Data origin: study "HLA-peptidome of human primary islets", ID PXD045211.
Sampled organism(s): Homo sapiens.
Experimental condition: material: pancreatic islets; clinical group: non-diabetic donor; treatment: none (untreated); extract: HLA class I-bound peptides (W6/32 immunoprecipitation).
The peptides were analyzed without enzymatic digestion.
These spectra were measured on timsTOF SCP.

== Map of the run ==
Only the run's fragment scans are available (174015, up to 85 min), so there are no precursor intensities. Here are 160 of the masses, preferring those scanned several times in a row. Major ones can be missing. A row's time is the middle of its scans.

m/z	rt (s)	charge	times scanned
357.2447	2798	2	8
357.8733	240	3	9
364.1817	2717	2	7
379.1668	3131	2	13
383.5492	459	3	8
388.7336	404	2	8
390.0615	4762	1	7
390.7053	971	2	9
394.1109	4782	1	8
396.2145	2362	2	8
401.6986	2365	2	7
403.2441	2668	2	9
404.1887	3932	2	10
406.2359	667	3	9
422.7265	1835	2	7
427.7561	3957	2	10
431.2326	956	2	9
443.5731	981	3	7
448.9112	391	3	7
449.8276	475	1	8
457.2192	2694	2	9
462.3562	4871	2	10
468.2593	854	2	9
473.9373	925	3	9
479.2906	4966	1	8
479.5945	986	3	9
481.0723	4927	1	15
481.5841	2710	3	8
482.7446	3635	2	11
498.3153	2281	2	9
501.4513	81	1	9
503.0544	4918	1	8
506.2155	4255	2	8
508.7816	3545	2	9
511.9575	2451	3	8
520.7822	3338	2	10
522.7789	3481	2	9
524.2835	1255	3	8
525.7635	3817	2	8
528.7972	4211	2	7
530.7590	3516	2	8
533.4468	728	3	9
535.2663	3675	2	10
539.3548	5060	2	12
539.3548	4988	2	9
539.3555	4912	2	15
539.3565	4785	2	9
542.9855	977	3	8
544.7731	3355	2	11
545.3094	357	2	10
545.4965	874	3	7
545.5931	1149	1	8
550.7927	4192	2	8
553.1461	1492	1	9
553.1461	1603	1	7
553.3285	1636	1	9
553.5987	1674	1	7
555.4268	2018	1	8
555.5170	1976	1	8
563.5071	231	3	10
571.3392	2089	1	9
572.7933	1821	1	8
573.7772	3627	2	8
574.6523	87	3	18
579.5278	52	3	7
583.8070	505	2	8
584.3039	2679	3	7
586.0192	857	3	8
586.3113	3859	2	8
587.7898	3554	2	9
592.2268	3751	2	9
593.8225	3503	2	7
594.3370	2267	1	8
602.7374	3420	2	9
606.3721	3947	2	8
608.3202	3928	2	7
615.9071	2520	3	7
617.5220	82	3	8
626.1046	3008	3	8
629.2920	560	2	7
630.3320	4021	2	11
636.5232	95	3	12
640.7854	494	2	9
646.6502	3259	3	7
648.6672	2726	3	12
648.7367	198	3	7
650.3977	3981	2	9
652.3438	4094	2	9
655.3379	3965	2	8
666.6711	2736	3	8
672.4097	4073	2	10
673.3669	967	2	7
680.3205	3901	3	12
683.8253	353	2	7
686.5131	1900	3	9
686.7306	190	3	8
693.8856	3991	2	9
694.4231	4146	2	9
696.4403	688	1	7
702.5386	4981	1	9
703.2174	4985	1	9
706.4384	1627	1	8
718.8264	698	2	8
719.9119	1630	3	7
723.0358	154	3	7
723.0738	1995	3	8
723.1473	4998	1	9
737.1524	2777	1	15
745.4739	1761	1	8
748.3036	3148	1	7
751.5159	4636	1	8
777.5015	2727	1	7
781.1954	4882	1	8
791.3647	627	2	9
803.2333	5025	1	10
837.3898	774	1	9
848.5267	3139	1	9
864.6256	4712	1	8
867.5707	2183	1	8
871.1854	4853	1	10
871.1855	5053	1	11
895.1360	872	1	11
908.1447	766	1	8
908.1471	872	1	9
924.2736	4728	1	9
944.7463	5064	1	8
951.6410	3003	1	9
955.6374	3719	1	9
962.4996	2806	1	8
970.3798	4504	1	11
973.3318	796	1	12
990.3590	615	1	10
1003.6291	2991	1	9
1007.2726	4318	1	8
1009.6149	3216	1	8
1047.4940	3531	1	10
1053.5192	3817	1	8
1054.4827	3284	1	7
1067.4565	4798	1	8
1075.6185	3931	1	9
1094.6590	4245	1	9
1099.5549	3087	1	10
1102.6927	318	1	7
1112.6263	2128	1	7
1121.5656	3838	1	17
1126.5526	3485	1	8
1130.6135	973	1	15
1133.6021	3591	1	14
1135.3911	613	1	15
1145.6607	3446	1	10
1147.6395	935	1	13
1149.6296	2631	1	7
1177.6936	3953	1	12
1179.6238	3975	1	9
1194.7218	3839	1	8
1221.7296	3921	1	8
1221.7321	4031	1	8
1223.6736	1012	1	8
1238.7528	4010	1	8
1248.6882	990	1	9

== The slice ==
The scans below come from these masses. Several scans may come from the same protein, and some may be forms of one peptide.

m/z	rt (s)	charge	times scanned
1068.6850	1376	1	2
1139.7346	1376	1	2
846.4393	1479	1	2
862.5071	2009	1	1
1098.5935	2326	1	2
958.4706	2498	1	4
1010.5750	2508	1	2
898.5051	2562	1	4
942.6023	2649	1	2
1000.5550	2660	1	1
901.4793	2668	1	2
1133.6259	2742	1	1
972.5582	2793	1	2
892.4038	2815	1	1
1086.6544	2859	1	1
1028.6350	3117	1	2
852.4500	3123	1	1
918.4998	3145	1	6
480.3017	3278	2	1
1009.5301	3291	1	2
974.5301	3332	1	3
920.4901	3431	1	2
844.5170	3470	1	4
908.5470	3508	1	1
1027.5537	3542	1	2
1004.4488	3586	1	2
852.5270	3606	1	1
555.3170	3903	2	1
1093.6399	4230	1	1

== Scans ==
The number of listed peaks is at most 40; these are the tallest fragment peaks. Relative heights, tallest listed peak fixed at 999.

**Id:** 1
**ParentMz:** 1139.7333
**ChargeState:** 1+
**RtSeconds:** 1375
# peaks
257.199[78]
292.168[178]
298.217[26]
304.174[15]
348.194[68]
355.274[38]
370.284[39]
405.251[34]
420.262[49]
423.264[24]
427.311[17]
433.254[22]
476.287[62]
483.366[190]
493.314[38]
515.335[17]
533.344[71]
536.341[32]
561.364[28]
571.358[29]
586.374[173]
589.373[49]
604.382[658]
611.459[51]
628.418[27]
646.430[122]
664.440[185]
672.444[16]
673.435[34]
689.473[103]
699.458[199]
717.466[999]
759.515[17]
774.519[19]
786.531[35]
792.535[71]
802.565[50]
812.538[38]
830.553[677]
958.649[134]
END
What each peak is: y3 +LKY 423.26; y4 +I 536.34; y5 +K 664.44; y6 +K 792.54; b3 +ALY 348.19; b4 +K 476.29; b5 +K 604.38; b6 +I 717.47; b7 +L 830.55; b8 +K 958.65; y2-18 292.17; y3-18 405.25; b5-18 586.37; b6-18 699.46; b7-18 812.54; a6 689.47; a7 802.57; int KK 257.20; int KIL 355.27; int KKI 370.28; int YKK 420.26; int KKIL 483.37; int LYKK 533.34
Candidate: ALYKKILKY (prob. 99%)

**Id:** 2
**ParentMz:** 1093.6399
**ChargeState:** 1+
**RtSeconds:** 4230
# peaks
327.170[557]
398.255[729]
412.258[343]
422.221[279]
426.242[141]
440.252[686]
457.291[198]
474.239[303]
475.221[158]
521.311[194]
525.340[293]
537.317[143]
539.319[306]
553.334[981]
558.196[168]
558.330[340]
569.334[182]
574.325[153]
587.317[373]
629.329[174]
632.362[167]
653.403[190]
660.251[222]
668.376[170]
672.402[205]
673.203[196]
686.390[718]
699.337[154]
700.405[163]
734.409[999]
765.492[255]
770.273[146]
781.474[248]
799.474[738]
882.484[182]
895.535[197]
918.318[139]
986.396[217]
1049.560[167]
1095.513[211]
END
What each peak is: y6 734.41; b5 558.33; b6 +Q 686.39; b7 +I 799.47; b6-18 668.38; b8-17 895.54; int PTQ 327.17; int PTQI 440.25; int FPTQ 474.24; int PTQIL 553.33
Candidate: VLFPTQILY (prob. 99%)

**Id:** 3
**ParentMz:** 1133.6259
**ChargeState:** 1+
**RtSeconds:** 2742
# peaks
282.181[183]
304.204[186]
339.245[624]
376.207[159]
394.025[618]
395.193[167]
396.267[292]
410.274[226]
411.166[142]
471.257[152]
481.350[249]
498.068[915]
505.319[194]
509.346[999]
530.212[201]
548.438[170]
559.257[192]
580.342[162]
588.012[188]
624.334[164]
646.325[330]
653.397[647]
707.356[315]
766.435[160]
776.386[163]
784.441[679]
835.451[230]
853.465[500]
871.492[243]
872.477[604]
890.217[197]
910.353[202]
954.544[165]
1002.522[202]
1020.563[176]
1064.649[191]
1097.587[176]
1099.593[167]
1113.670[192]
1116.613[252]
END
What each peak is: b3 +KPI 339.25; b4 +A 410.27; b5 +V 509.35; b7 +GS 653.40; b8 +M 784.44; b9 +S 871.49; b10 +M 1002.52; b8-18 766.44; b9-18 853.47; a5 481.35; prec-17 1116.61; int PIA 282.18
Candidate: KPIAVGSMSML (prob. 99%)

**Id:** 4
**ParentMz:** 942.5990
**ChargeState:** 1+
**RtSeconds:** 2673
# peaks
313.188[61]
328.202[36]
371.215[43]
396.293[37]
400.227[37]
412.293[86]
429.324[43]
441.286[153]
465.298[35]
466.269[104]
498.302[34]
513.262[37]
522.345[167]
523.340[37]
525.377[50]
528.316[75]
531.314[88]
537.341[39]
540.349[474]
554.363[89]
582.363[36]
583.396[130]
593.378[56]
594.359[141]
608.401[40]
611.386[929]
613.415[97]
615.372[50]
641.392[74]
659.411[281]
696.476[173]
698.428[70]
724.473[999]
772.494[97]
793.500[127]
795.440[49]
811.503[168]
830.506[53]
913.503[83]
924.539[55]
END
What each peak is: y5 531.31; y6 +K 659.41; y7 +L 772.49; b4 412.29; b5 +Q 540.35; b6 +A 611.39; b7 +I 724.47; b8 +S 811.50; y6-18 641.39; b5-18 522.35; b6-18 593.38; b6-17 594.36; b8-18 793.50; a6 583.40; a7 696.48; int QAI 313.19; int KQA 328.20; int LKQA 441.29; b5-18 iso1 523.34
Candidate: GLLKQAISI (prob. 99%)

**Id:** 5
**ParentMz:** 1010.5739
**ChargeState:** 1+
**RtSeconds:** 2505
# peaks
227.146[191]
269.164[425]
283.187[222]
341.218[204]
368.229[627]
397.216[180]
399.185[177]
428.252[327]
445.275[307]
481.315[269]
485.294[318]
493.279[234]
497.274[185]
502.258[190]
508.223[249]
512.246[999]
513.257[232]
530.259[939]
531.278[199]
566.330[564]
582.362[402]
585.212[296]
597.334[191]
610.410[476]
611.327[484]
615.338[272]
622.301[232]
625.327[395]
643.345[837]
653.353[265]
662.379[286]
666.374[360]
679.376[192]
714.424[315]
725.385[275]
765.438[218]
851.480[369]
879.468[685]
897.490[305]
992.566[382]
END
What each peak is: y2 +HI 269.16; y3 +V 368.23; y4 +I 481.32; y5 +T 582.36; b5 530.26; b6 +I 643.35; b8 +VH 879.47; y6-17 679.38; y7-18 765.44; b5-18 512.25; b6-18 625.33; b7-17 725.39; a5 502.26; a8 851.48; prec-18 992.57; int NTIV 428.25; b5-18 iso1 513.26
Candidate: NLSNTIVHI (prob. 99%)

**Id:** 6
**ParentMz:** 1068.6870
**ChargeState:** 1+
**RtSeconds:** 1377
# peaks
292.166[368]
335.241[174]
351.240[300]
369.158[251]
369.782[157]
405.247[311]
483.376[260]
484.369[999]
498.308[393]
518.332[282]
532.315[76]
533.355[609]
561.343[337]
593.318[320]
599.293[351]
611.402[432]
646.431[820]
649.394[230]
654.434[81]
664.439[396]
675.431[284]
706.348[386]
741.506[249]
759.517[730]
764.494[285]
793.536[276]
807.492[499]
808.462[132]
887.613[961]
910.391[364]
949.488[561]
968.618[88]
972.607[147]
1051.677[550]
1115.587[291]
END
Relative to scan 1, this peptide measures about 71.05 Da lighter. Shared peaks include that scan's y5. Shifted by that mass: scan 1's b4 to 405.25 (b3 here), b6 to 646.43 (b5 here), b7 to 759.52 (b6 here), b8 to 887.61 (b7 here).
What each peak is: y5 664.44; b3 +LYK 405.25; b4 +K 533.36; b5 +I 646.43; b6 +L 759.52; b7 +K 887.61; y2-18 292.17; y4-18 518.33; b6-18 741.51; prec-17 1051.68
Candidate: LYKKILKY (prob. 99%)

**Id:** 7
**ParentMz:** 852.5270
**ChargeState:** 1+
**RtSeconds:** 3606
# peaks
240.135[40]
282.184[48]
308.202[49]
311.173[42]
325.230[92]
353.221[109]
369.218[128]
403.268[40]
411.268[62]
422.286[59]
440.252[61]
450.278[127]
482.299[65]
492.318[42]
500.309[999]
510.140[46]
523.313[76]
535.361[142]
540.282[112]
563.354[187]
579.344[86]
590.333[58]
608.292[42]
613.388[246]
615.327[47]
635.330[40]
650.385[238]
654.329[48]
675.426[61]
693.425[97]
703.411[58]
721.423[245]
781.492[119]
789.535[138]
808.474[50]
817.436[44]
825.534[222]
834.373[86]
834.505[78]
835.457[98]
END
What each peak is: y4 403.27; y5 +P 500.31; y6 +L 613.39; y8 +PA 781.49; b3 +APA 240.14; b4 +L 353.22; b5 +P 450.28; b6 +L 563.35; b7 +S 650.39; b8 +A 721.42; y5-18 482.30; b8-18 703.41; a4 325.23; a6 535.36; a8 693.43; prec-18 834.51; int PAL 282.18; int PLSA 369.22; int LPLS 411.27; int PALPL 492.32; int PALPLS 579.34
Candidate: APALPLSAI (prob. 99%)

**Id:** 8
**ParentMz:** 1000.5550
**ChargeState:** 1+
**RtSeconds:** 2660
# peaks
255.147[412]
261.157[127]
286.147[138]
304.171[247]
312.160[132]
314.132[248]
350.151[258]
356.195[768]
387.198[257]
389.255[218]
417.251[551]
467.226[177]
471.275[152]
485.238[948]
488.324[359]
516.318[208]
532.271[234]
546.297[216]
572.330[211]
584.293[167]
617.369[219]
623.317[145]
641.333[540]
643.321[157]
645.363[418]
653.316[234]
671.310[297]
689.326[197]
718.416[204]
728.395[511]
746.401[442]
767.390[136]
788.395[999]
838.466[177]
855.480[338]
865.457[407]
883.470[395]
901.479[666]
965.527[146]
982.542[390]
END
What each peak is: y2 +HV 255.15; y3 +T 356.20; y4 +E 485.24; y6 +GV 641.33; y7 +F 788.40; y8 +L 901.48; b4 417.25; b5 +V 516.32; b6 +E 645.36; b7 +T 746.40; b8 +H 883.47; y4-18 467.23; y6-18 623.32; b7-18 728.40; b8-18 865.46; a4 389.26; a5 488.32; a6 617.37; a7 718.42; a8 855.48; prec-18 982.54; int LF 261.16; int FGV 304.17
Candidate: VLFGVETHV (prob. 99%)

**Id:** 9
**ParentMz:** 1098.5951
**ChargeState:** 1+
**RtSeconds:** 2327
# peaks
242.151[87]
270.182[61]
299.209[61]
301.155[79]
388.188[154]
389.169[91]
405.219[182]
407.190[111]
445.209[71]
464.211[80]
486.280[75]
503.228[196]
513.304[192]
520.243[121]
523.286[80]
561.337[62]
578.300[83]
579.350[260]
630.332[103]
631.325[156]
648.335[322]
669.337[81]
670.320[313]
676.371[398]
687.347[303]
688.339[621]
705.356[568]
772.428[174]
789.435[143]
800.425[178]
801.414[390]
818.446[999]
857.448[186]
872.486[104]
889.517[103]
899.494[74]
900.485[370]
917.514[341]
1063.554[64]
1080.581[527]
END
What each peak is: y5 579.35; y7 +YD 857.45; b2 +QL 242.15; b3 +Y 405.22; b4 +D 520.24; b5 +K 648.34; b6 +G 705.36; b7 +L 818.45; b8 +V 917.51; y6-18 676.37; b4-17 503.23; b5-18 630.33; b5-17 631.33; b6-18 687.35; b6-17 688.34; b7-18 800.43; b7-17 801.41; b8-18 899.49; b8-17 900.49; a8 889.52; prec-18 1080.58; int GLV 270.18; int KGL 299.21; int DKG 301.16; int YDK 407.19; int YDKG 464.21
Candidate: QLYDKGLVY (prob. 99%)

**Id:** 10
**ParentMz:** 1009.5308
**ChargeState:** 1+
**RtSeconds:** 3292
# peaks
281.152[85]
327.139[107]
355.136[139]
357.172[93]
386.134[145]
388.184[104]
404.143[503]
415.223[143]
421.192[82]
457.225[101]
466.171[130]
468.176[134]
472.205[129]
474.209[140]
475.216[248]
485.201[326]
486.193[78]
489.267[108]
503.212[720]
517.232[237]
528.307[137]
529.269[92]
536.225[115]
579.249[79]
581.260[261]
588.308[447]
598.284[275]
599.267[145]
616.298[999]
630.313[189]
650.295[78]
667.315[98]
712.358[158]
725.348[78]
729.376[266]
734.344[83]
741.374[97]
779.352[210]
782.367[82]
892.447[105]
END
What each peak is: y2 +YV 281.15; b4 404.14; b5 +V 503.21; b6 +I 616.30; b7 +I 729.38; b8 +Y 892.45; b4-18 386.13; b5-18 485.20; b6-18 598.28; b6-17 599.27; b7-17 712.36; a5 475.22; a6 588.31; int SDVI 415.22
Candidate: SNSDVIIYV (prob. 99%)

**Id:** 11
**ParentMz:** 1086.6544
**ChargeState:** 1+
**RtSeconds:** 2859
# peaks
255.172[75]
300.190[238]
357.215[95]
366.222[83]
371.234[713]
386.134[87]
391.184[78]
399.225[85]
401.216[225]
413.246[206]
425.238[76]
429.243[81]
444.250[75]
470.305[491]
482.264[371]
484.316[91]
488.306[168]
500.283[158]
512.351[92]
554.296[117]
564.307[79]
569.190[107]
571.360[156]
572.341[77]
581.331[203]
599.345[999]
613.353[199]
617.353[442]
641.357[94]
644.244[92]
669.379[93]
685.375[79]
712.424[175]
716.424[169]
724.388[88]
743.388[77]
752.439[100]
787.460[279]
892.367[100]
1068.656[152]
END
What each peak is: y4 488.31; y5 +E 617.35; y6 +V 716.42; y7 +A 787.46; b3 +SLV 300.19; b4 +A 371.23; b5 +V 470.31; b6 +E 599.35; b7 +L 712.42; y3-18 357.22; b6-18 581.33; prec-18 1068.66; int VAVE 399.23; int AVEL 413.25
Candidate: SLVAVELEKV (prob. 99%)

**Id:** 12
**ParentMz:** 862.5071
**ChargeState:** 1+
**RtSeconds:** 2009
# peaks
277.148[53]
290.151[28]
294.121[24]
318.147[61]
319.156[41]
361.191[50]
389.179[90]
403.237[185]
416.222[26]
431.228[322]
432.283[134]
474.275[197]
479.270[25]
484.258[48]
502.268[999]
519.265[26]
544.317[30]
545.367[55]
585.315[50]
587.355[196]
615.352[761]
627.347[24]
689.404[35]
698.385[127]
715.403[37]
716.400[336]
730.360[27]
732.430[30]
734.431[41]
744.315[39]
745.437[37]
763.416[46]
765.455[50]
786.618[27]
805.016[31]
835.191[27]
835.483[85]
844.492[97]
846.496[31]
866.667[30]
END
What each peak is: y4 432.28; y5 +L 545.37; y7 +GY 765.46; b3 +PGY 318.15; b4 +L 431.23; b5 +A 502.27; b6 +I 615.35; b7 +T 716.40; b5-18 484.26; b7-18 698.39; a3 290.15; a4 403.24; a5 474.28; a6 587.36; prec-18 844.49
Candidate: PGYLAITK (prob. 99%)

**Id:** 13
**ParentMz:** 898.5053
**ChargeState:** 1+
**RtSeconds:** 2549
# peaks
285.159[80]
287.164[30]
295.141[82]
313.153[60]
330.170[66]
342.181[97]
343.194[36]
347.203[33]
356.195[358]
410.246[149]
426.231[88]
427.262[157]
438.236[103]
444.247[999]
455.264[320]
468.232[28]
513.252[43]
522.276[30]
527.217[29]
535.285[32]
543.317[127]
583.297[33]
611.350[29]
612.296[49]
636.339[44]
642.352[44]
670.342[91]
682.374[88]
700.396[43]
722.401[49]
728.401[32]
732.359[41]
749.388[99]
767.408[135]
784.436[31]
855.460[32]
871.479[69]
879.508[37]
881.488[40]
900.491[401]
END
What each peak is: y4 444.25; y5 +V 543.32; y7 +NA 728.40; b3 +GLN 285.16; b4 +A 356.20; b5 +V 455.26; b8 +PSQ 767.41; y4-18 426.23; b5-17 438.24; b6-17 535.29; a5 427.26; prec-17 881.49; int PSQ-18 295.14; int PSQ 313.15
Candidate: GLNAVPSQI (prob. 95%)

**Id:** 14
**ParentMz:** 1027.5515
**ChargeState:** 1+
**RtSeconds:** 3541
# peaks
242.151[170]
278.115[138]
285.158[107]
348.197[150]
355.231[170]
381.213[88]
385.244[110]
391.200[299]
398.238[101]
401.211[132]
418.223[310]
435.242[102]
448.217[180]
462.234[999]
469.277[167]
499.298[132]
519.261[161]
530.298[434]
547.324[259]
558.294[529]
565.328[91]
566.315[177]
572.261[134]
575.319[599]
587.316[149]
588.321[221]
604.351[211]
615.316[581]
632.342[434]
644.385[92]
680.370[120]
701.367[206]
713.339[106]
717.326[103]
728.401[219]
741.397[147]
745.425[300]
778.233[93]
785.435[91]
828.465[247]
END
What each peak is: y5 566.32; y6 +N 680.37; b3 +ALY 348.20; b4 +N 462.23; b5 +I 575.32; b6 +G 632.34; b7 +L 745.43; b5-17 558.29; b6-17 615.32; b7-17 728.40; b8-18 828.47; a5 547.32; a6 604.35; int YN 278.12; int NIG 285.16; int IGLT 385.24; int LYN 391.20; int NIGL 398.24; int YNIG 448.22
Candidate: ALYNIGLTY (prob. 99%)

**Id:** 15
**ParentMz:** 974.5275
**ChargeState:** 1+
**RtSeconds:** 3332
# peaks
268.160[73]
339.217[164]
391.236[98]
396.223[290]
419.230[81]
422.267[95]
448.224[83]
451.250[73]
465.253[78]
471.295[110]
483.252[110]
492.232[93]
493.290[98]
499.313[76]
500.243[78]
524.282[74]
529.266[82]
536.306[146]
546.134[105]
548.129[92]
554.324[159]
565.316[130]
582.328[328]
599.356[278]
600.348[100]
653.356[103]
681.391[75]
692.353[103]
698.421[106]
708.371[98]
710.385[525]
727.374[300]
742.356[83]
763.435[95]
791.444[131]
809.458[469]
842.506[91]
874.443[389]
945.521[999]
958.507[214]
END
What each peak is: b3 +GPL 268.16; b4 +Q 396.22; b5 +S 483.25; b6 +V 582.33; b7 +Q 710.39; b8 +V 809.46; b5-18 465.25; b6-17 565.32; b7-18 692.35; b8-18 791.44; a6 554.32; int PLQSVQ 653.36
Candidate: GPLQSVQVF (prob. 99%)

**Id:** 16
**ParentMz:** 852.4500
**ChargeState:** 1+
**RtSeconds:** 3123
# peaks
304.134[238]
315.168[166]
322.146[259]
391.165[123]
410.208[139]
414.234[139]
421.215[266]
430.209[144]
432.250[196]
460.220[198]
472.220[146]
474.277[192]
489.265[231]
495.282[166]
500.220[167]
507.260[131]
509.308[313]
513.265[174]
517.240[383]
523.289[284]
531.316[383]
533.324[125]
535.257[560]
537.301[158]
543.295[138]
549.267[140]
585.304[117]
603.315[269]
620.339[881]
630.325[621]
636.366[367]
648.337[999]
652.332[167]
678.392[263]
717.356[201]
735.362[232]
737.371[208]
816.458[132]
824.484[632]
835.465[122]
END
What each peak is: y5 432.25; y6 +V 531.32; y7 +F 678.39; b3 +SSF 322.15; b4 +V 421.22; b6 +GG 535.26; b7 +L 648.34; b8 +S 735.36; y5-18 414.23; b5-18 460.22; b6-18 517.24; b7-18 630.33; b8-18 717.36; a6 507.26; a7 620.34; int GGLS 315.17
Candidate: SSFVGGLSV (prob. 99%)

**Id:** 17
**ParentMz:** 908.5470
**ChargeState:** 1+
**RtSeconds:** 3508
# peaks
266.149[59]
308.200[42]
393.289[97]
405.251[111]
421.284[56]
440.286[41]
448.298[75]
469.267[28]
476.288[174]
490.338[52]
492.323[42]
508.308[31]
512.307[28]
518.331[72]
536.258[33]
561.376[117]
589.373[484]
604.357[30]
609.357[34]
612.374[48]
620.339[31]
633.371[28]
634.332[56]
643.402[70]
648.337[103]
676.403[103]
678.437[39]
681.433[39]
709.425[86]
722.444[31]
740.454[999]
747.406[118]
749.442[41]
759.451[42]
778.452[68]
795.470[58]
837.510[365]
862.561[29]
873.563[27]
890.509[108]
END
What each peak is: y6 643.40; y7 +P 740.45; y8 +P 837.51; b3 +APP 266.15; b5 +PL 476.29; b6 +I 589.37; b7 +S 676.40; y7-18 722.44; b8-18 759.45; a5 448.30; a6 561.38; int PPL 308.20; int PPPL 405.25; int PPLI 421.28; int PPLIS 508.31; int PLIST 512.31; int PPPLI 518.33; int PPLIST 609.36
Candidate: APPPLISTL (prob. 99%)

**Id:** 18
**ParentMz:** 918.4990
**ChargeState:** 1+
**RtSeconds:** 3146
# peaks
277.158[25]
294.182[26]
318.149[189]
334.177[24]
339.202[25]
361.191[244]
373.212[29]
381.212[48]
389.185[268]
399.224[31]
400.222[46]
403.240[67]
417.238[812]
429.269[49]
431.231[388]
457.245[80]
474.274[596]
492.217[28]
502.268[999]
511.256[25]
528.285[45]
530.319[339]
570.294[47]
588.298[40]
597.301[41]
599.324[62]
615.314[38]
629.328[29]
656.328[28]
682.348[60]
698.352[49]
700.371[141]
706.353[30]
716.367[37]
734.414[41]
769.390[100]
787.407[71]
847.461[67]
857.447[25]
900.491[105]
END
What each peak is: y4 417.24; y5 +L 530.32; y8 +PGY 847.46; b4 389.19; b5 +L 502.27; b6 +P 599.32; b7 +T 700.37; b8 +S 787.41; y4-18 399.22; b8-18 769.39; a4 361.19; a5 474.27; prec-18 900.49; int YL 277.16; int PGY 318.15; int GYL 334.18; int PGYL 431.23; int PGYLP 528.29; int PGYLPT 629.33
Candidate: APGYLPTSL (prob. 99%)

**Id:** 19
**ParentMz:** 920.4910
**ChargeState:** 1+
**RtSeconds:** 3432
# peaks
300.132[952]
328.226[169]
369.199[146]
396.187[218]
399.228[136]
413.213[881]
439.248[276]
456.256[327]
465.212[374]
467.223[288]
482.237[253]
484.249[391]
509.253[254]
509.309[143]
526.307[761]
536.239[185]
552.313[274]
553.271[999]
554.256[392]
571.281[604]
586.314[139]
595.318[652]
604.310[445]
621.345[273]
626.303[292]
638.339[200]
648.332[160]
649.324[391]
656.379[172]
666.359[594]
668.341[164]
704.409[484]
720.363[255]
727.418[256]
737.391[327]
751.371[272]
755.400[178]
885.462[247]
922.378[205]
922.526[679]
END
What each peak is: b3 +NNA 300.13; b4 +I 413.21; b5 +A 484.25; b6 +S 571.28; b8 +LA 755.40; b4-17 396.19; b5-17 467.22; b6-18 553.27; b6-17 554.26; b7-18 666.36; b8-18 737.39; a5 456.26
Candidate: NNAIASLAF (prob. 95%)

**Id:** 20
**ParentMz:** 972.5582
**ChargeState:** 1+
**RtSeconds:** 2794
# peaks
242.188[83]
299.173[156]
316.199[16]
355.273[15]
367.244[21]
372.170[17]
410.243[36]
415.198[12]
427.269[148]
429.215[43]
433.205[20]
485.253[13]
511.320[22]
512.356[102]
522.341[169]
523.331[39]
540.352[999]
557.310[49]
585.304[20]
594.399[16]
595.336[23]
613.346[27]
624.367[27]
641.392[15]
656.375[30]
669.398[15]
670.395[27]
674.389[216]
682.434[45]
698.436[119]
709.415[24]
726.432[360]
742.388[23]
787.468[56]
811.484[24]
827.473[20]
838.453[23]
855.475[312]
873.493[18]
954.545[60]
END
What each peak is: y3 +WEV 433.21; y5 +KI 674.39; y6 +I 787.47; b3 +GQI 299.17; b4 +K 427.27; b5 +I 540.35; b6 +W 726.43; b7 +E 855.48; y3-18 415.20; y5-18 656.38; b4-17 410.24; b5-18 522.34; b5-17 523.33; b7-17 838.45; a5 512.36; a6 698.44; a7 827.47; prec-18 954.55; int IK 242.19; int IKI 355.27; int IWE 429.22; int KIWE 557.31
Candidate: GQIKIWEV (prob. 70%); or NALKIWDL (prob. 30%)

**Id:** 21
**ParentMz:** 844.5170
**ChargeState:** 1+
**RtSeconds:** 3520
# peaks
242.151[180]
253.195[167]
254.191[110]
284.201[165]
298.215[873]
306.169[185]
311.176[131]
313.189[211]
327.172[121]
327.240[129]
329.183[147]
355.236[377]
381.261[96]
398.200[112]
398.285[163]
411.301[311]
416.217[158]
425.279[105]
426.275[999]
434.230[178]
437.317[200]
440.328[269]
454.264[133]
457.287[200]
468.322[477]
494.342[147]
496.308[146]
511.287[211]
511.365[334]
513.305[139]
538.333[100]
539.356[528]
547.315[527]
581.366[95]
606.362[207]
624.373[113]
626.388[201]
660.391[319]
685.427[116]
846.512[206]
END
What each peak is: y3 +SSL 306.17; y5 +GA 434.23; y6 +L 547.32; y7 +L 660.39; b3 +ALL 298.22; b4 +L 411.30; b5 +G 468.32; b6 +A 539.36; b7 +S 626.39; y5-18 416.22; a5 440.33; a6 511.37; int LGA 242.15; int LLG 284.20; int LGAS 329.18; int LLGA 355.24
Candidate: ALLLGASSL (prob. 99%)

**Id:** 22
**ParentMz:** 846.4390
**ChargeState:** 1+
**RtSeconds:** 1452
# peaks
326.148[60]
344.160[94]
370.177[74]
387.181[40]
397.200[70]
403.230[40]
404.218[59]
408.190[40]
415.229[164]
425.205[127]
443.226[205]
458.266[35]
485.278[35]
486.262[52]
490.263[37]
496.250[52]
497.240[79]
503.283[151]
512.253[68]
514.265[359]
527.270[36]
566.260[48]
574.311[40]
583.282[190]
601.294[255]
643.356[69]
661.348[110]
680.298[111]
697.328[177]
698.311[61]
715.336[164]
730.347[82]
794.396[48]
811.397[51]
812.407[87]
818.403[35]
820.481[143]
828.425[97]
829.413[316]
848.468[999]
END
What each peak is: y4 404.22; y5 +V 503.28; y6 +A 574.31; y7 +S 661.35; b4 344.16; b5 +V 443.23; b6 +A 514.27; b7 +S 601.29; b8 +N 715.34; y4-17 387.18; y5-18 485.28; y5-17 486.26; y7-18 643.36; b4-18 326.15; b5-18 425.21; b6-18 496.25; b6-17 497.24; b7-18 583.28; b8-18 697.33; b8-17 698.31; a5 415.23; prec-18 828.43; prec-17 829.41
Candidate: GQSAVASNI (prob. 99%)

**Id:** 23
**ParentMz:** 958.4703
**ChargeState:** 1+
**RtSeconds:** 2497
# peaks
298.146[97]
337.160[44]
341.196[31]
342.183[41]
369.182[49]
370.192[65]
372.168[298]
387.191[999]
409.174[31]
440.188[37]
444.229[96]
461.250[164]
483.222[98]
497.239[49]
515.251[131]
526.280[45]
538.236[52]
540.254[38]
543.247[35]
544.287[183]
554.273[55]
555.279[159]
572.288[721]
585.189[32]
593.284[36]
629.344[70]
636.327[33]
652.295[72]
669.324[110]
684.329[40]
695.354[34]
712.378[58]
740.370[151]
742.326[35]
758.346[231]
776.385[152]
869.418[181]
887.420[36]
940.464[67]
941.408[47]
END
What each peak is: y5 515.25; y7 +WG 758.35; b3 +SLW 387.19; b4 +G 444.23; b5 +Q 572.29; b6 +P 669.32; b7 +A 740.37; b8 +E 869.42; y4-18 369.18; y5-18 497.24; b5-18 554.27; b6-17 652.30; a5 544.29; a7 712.38; prec-18 940.46; prec-17 941.41; int WGQ 372.17
Candidate: SLWGQPAEA (prob. 99%)

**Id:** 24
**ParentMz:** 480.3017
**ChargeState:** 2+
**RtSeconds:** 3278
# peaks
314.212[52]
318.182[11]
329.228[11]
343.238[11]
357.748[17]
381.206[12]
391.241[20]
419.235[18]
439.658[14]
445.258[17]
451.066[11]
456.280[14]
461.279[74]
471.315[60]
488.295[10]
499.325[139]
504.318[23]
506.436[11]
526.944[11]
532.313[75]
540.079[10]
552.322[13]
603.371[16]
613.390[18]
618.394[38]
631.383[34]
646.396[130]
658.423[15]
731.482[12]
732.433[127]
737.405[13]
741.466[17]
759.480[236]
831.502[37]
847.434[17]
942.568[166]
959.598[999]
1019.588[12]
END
What each peak is: y5 461.28; y7 +GK 646.40; y8 +I 759.48; b3 +SLI 314.21; b5 +GK 499.33; y3-18 329.23; y8-18 741.47; prec 959.60
Candidate: SLIGKGGSKI (prob. 90%)

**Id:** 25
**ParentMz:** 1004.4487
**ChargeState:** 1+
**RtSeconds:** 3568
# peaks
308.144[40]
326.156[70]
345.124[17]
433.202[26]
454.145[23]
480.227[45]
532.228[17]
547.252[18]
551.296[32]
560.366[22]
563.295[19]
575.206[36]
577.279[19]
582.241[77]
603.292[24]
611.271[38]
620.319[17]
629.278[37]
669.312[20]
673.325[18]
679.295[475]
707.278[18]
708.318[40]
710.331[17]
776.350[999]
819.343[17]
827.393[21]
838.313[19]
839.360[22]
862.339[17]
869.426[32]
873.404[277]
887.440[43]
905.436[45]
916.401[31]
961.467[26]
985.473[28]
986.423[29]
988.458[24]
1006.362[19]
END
What each peak is: y5 582.24; y6 +P 679.30; y7 +P 776.35; y8 +P 873.40; b3 +MPP 326.16; b6 +PPG 577.28; b7 +M 708.32; b8 +M 839.36; prec-18 986.42; int PPPGM 480.23; int PPPGMM 611.27
Candidate: MPPPPGMMF (prob. 99%)

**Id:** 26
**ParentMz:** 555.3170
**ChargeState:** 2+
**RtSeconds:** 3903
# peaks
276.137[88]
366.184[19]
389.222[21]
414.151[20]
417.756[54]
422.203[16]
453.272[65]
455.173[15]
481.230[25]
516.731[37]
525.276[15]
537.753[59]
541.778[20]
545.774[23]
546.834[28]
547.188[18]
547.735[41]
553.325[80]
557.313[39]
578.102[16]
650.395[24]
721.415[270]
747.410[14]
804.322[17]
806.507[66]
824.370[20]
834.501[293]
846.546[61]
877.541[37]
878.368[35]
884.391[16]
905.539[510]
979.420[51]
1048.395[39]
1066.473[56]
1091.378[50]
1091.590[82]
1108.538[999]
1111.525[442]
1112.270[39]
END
What each peak is: y2 +AW 276.14; y3 +L 389.22; y5 +PA 557.31; b4 553.33; b5 +P 650.40; b6 +A 721.42; b7 +L 834.50; b7^2 417.76; b8 +A 905.54; b8^2 453.27; a7 806.51; a8 877.54
Candidate: RPWLPALAW (prob. 99%)

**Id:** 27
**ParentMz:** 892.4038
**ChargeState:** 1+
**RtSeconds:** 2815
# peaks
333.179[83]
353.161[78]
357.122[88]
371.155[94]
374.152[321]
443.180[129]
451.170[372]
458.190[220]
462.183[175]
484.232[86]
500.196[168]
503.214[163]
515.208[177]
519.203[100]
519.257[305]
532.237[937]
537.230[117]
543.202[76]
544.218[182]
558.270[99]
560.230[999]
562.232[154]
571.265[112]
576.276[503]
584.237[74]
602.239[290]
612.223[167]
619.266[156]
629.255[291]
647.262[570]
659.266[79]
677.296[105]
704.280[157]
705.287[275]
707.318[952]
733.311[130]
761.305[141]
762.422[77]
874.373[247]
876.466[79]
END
What each peak is: y4 333.18; y5 +W 519.26; y6 +G 576.28; y7 +M 707.32; b4 374.15; b5 +W 560.23; b6 +S 647.26; b7 +G 704.28; b8 +G 761.31; y6-18 558.27; b4-17 357.12; b5-17 543.20; b6-18 629.26; a5 532.24; a6 619.27; a8 733.31; int MGWS 462.18; int QMGW 503.21
Candidate: GQMGWSGGL (prob. 99%)

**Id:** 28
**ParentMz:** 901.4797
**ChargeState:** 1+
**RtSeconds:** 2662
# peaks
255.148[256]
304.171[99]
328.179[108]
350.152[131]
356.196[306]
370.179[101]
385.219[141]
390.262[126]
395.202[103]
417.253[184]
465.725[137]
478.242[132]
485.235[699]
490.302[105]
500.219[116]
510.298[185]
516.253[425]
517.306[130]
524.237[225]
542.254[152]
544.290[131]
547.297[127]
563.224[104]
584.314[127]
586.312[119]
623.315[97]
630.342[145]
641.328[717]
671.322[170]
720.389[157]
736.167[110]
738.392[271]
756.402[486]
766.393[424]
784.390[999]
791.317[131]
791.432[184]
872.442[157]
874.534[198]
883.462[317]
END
Against scan 8, this peptide measures about 99.08 Da lighter. The peaks in common include scan 8's y2, y3, y4 and y6. Moved by the same mass: that scan's b5 to 417.25 (b4 here), b8 to 784.39 (b7 here).
What each peak is: y2 +HV 255.15; y3 +T 356.20; y4 +E 485.24; y5 +V 584.31; y6 +G 641.33; b4 417.25; b7 +ETH 784.39; y6-18 623.32; b7-18 766.39; a7 756.40; prec-18 883.46; int FGV 304.17
Candidate: LFGVETHV (prob. 99%)

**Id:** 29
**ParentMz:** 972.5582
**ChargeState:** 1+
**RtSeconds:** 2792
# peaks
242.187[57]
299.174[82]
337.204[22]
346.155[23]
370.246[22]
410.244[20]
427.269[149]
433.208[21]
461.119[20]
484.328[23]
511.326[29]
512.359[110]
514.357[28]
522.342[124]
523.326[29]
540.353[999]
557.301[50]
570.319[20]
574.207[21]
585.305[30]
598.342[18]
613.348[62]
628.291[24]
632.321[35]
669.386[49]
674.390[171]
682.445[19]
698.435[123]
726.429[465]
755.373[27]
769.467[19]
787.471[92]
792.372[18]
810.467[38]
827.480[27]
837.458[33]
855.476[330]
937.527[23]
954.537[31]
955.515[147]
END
What each peak is: y3 +WEV 433.21; y5 +KI 674.39; y6 +I 787.47; b3 +GQI 299.17; b4 +K 427.27; b5 +I 540.35; b6 +W 726.43; b7 +E 855.48; y6-18 769.47; b4-17 410.24; b5-18 522.34; b5-17 523.33; b7-18 837.46; a5 512.36; a6 698.44; a7 827.48; prec-18 954.54; prec-17 955.52; int IK 242.19; int QIK 370.25
Candidate: GQIKIWEV (prob. 90%); or NALKIWDL (prob. 5%)

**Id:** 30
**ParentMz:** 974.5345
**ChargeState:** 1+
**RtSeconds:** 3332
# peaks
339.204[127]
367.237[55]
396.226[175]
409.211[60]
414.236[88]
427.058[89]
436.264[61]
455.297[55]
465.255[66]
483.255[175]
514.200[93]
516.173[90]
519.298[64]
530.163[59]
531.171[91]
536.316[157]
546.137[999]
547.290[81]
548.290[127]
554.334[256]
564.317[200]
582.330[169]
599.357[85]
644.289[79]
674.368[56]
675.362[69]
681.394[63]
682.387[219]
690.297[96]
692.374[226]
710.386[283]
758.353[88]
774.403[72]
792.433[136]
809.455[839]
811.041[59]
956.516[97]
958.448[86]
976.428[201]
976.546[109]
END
The same precursor as scan 15 and at about the same time. Shared peaks include that scan's b4, b5, b6, b7 and b8.
What each peak is: b4 396.23; b5 +S 483.26; b6 +V 582.33; b7 +Q 710.39; b8 +V 809.46; b6-18 564.32; b7-18 692.37; b8-17 792.43; a6 554.33; a7 682.39; prec-18 956.52; int PLQ 339.20; int SVQV 414.24
Candidate: GPLQSVQVF (prob. 99%)

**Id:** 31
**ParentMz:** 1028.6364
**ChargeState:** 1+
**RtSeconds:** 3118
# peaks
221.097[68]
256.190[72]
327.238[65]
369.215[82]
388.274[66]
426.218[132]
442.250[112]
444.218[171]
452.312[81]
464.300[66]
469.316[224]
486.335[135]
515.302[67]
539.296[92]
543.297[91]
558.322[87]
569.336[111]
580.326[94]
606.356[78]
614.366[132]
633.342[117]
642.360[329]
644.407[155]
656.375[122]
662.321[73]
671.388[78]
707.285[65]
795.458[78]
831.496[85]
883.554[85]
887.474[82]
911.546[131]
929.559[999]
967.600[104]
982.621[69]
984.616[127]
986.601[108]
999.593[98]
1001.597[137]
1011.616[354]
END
What each peak is: y4 486.34; y6 +GT 644.41; y8 +VW 929.56; b4 442.25; b5 +T 543.30; b6 +V 642.36; b8 +IR 911.55; y4-17 469.32; a5 515.30; a6 614.37; a8 883.55; prec-17 1011.62; int VWGT 444.22
Candidate: VVWGTVIRV (prob. 99%)

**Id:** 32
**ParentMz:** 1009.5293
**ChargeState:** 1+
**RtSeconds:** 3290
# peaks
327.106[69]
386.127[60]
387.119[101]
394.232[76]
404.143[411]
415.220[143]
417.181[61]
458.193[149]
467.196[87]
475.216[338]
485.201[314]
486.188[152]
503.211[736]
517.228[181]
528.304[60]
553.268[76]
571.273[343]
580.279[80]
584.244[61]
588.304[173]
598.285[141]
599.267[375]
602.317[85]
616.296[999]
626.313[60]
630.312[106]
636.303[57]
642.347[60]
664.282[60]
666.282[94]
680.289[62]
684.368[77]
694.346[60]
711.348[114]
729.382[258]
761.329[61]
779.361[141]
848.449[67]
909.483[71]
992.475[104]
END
Same precursor as scan 10 and at about the same time. Shared peaks include scan 10's b4, b5, b6 and b7.
What each peak is: y3 +IYV 394.23; b4 404.14; b5 +V 503.21; b6 +I 616.30; b7 +I 729.38; b4-17 387.12; b5-18 485.20; b5-17 486.19; b6-18 598.29; b6-17 599.27; a5 475.22; a6 588.30; int SDVI 415.22
Candidate: SNSDVIIYV (prob. 99%)

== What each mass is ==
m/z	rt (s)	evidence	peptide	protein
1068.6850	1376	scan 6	LYKKILKY	RAB20
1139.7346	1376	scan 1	ALYKKILKY	RAB20
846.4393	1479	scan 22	GQSAVASNI	AMBRA1
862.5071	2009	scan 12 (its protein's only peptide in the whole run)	PGYLAITK	CPE (rests on one peptide)
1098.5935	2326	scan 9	QLYDKGLVY	IARS1
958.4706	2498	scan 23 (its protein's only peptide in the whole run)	SLWGQPAEA	COL4A5 (rests on one peptide)
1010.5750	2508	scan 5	NLSNTIVHI	POLK
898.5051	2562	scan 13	GLNAVPSQI	ITGAV
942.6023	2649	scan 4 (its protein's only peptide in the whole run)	GLLKQAISI	BORCS8 (rests on one peptide)
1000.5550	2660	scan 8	VLFGVETHV	ISOC1
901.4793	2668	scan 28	LFGVETHV	ISOC1
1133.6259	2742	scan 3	KPIAVGSMSML	POLK
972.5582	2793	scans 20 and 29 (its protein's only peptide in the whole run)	GQIKIWEV	WSB2 (rests on one peptide)
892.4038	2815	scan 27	GQMGWSGGL	TNKS1BP1
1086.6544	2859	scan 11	SLVAVELEKV	COG4
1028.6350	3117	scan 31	VVWGTVIRV	SZT2
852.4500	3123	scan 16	SSFVGGLSV	CERS4
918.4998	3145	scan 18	APGYLPTSL	WDR77
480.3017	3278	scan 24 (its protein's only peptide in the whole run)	SLIGKGGSKI	PCBP3 (rests on one peptide)
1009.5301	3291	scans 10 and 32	SNSDVIIYV	ATP6V1A
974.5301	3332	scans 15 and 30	GPLQSVQVF	RPS16
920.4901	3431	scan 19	NNAIASLAF	AMBRA1
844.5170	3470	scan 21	ALLLGASSL	WDR77
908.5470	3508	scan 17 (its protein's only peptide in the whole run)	APPPLISTL	AUTS2 (rests on one peptide)
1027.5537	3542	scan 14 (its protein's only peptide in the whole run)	ALYNIGLTY	IFT88 (rests on one peptide)
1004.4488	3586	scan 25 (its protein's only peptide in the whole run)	MPPPPGMMF	TCERG1 (rests on one peptide)
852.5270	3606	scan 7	APALPLSAI	SZT2
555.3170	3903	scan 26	RPWLPALAW	SZT2
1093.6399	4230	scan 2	VLFPTQILY	CERS4

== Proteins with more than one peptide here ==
- Scans 1 and 6: 2 peptides of Ras-related protein Rab-20 (RAB20, Q9NX57). These scans cover residues 156-164 of its 234 residues.
- Scans 2 and 16: 2 peptides of Ceramide synthase 4 (CERS4, Q9HA82). These scans cover residues 145-153 and 278-286 of its 394 residues.
- Scans 3 and 5: 2 peptides of DNA polymerase kappa (POLK, Q9UBT6). These scans cover residues 98-106 and 126-136 of its 870 residues.
- Scans 7, 26 and 31: 3 peptides of KICSTOR complex protein SZT2 (SZT2, Q5T011). These scans cover residues 807-815, 2040-2048 and 2231-2239 of its 3432 residues.
- Scans 8 and 28: 2 peptides of Isochorismatase domain-containing protein 1 (ISOC1, Q96CN7). These scans cover residues 206-214 of its 298 residues.
- Scans 18 and 21: 2 peptides of Methylosome protein WDR77 (WDR77, Q9BQA1). These scans cover residues 41-49 and 210-218 of its 342 residues.
- Scans 19 and 22: 2 peptides of Activating molecule in BECN1-regulated autophagy protein 1 (AMBRA1, Q9C0C7). These scans cover residues 137-145 and 847-855 of its 1298 residues.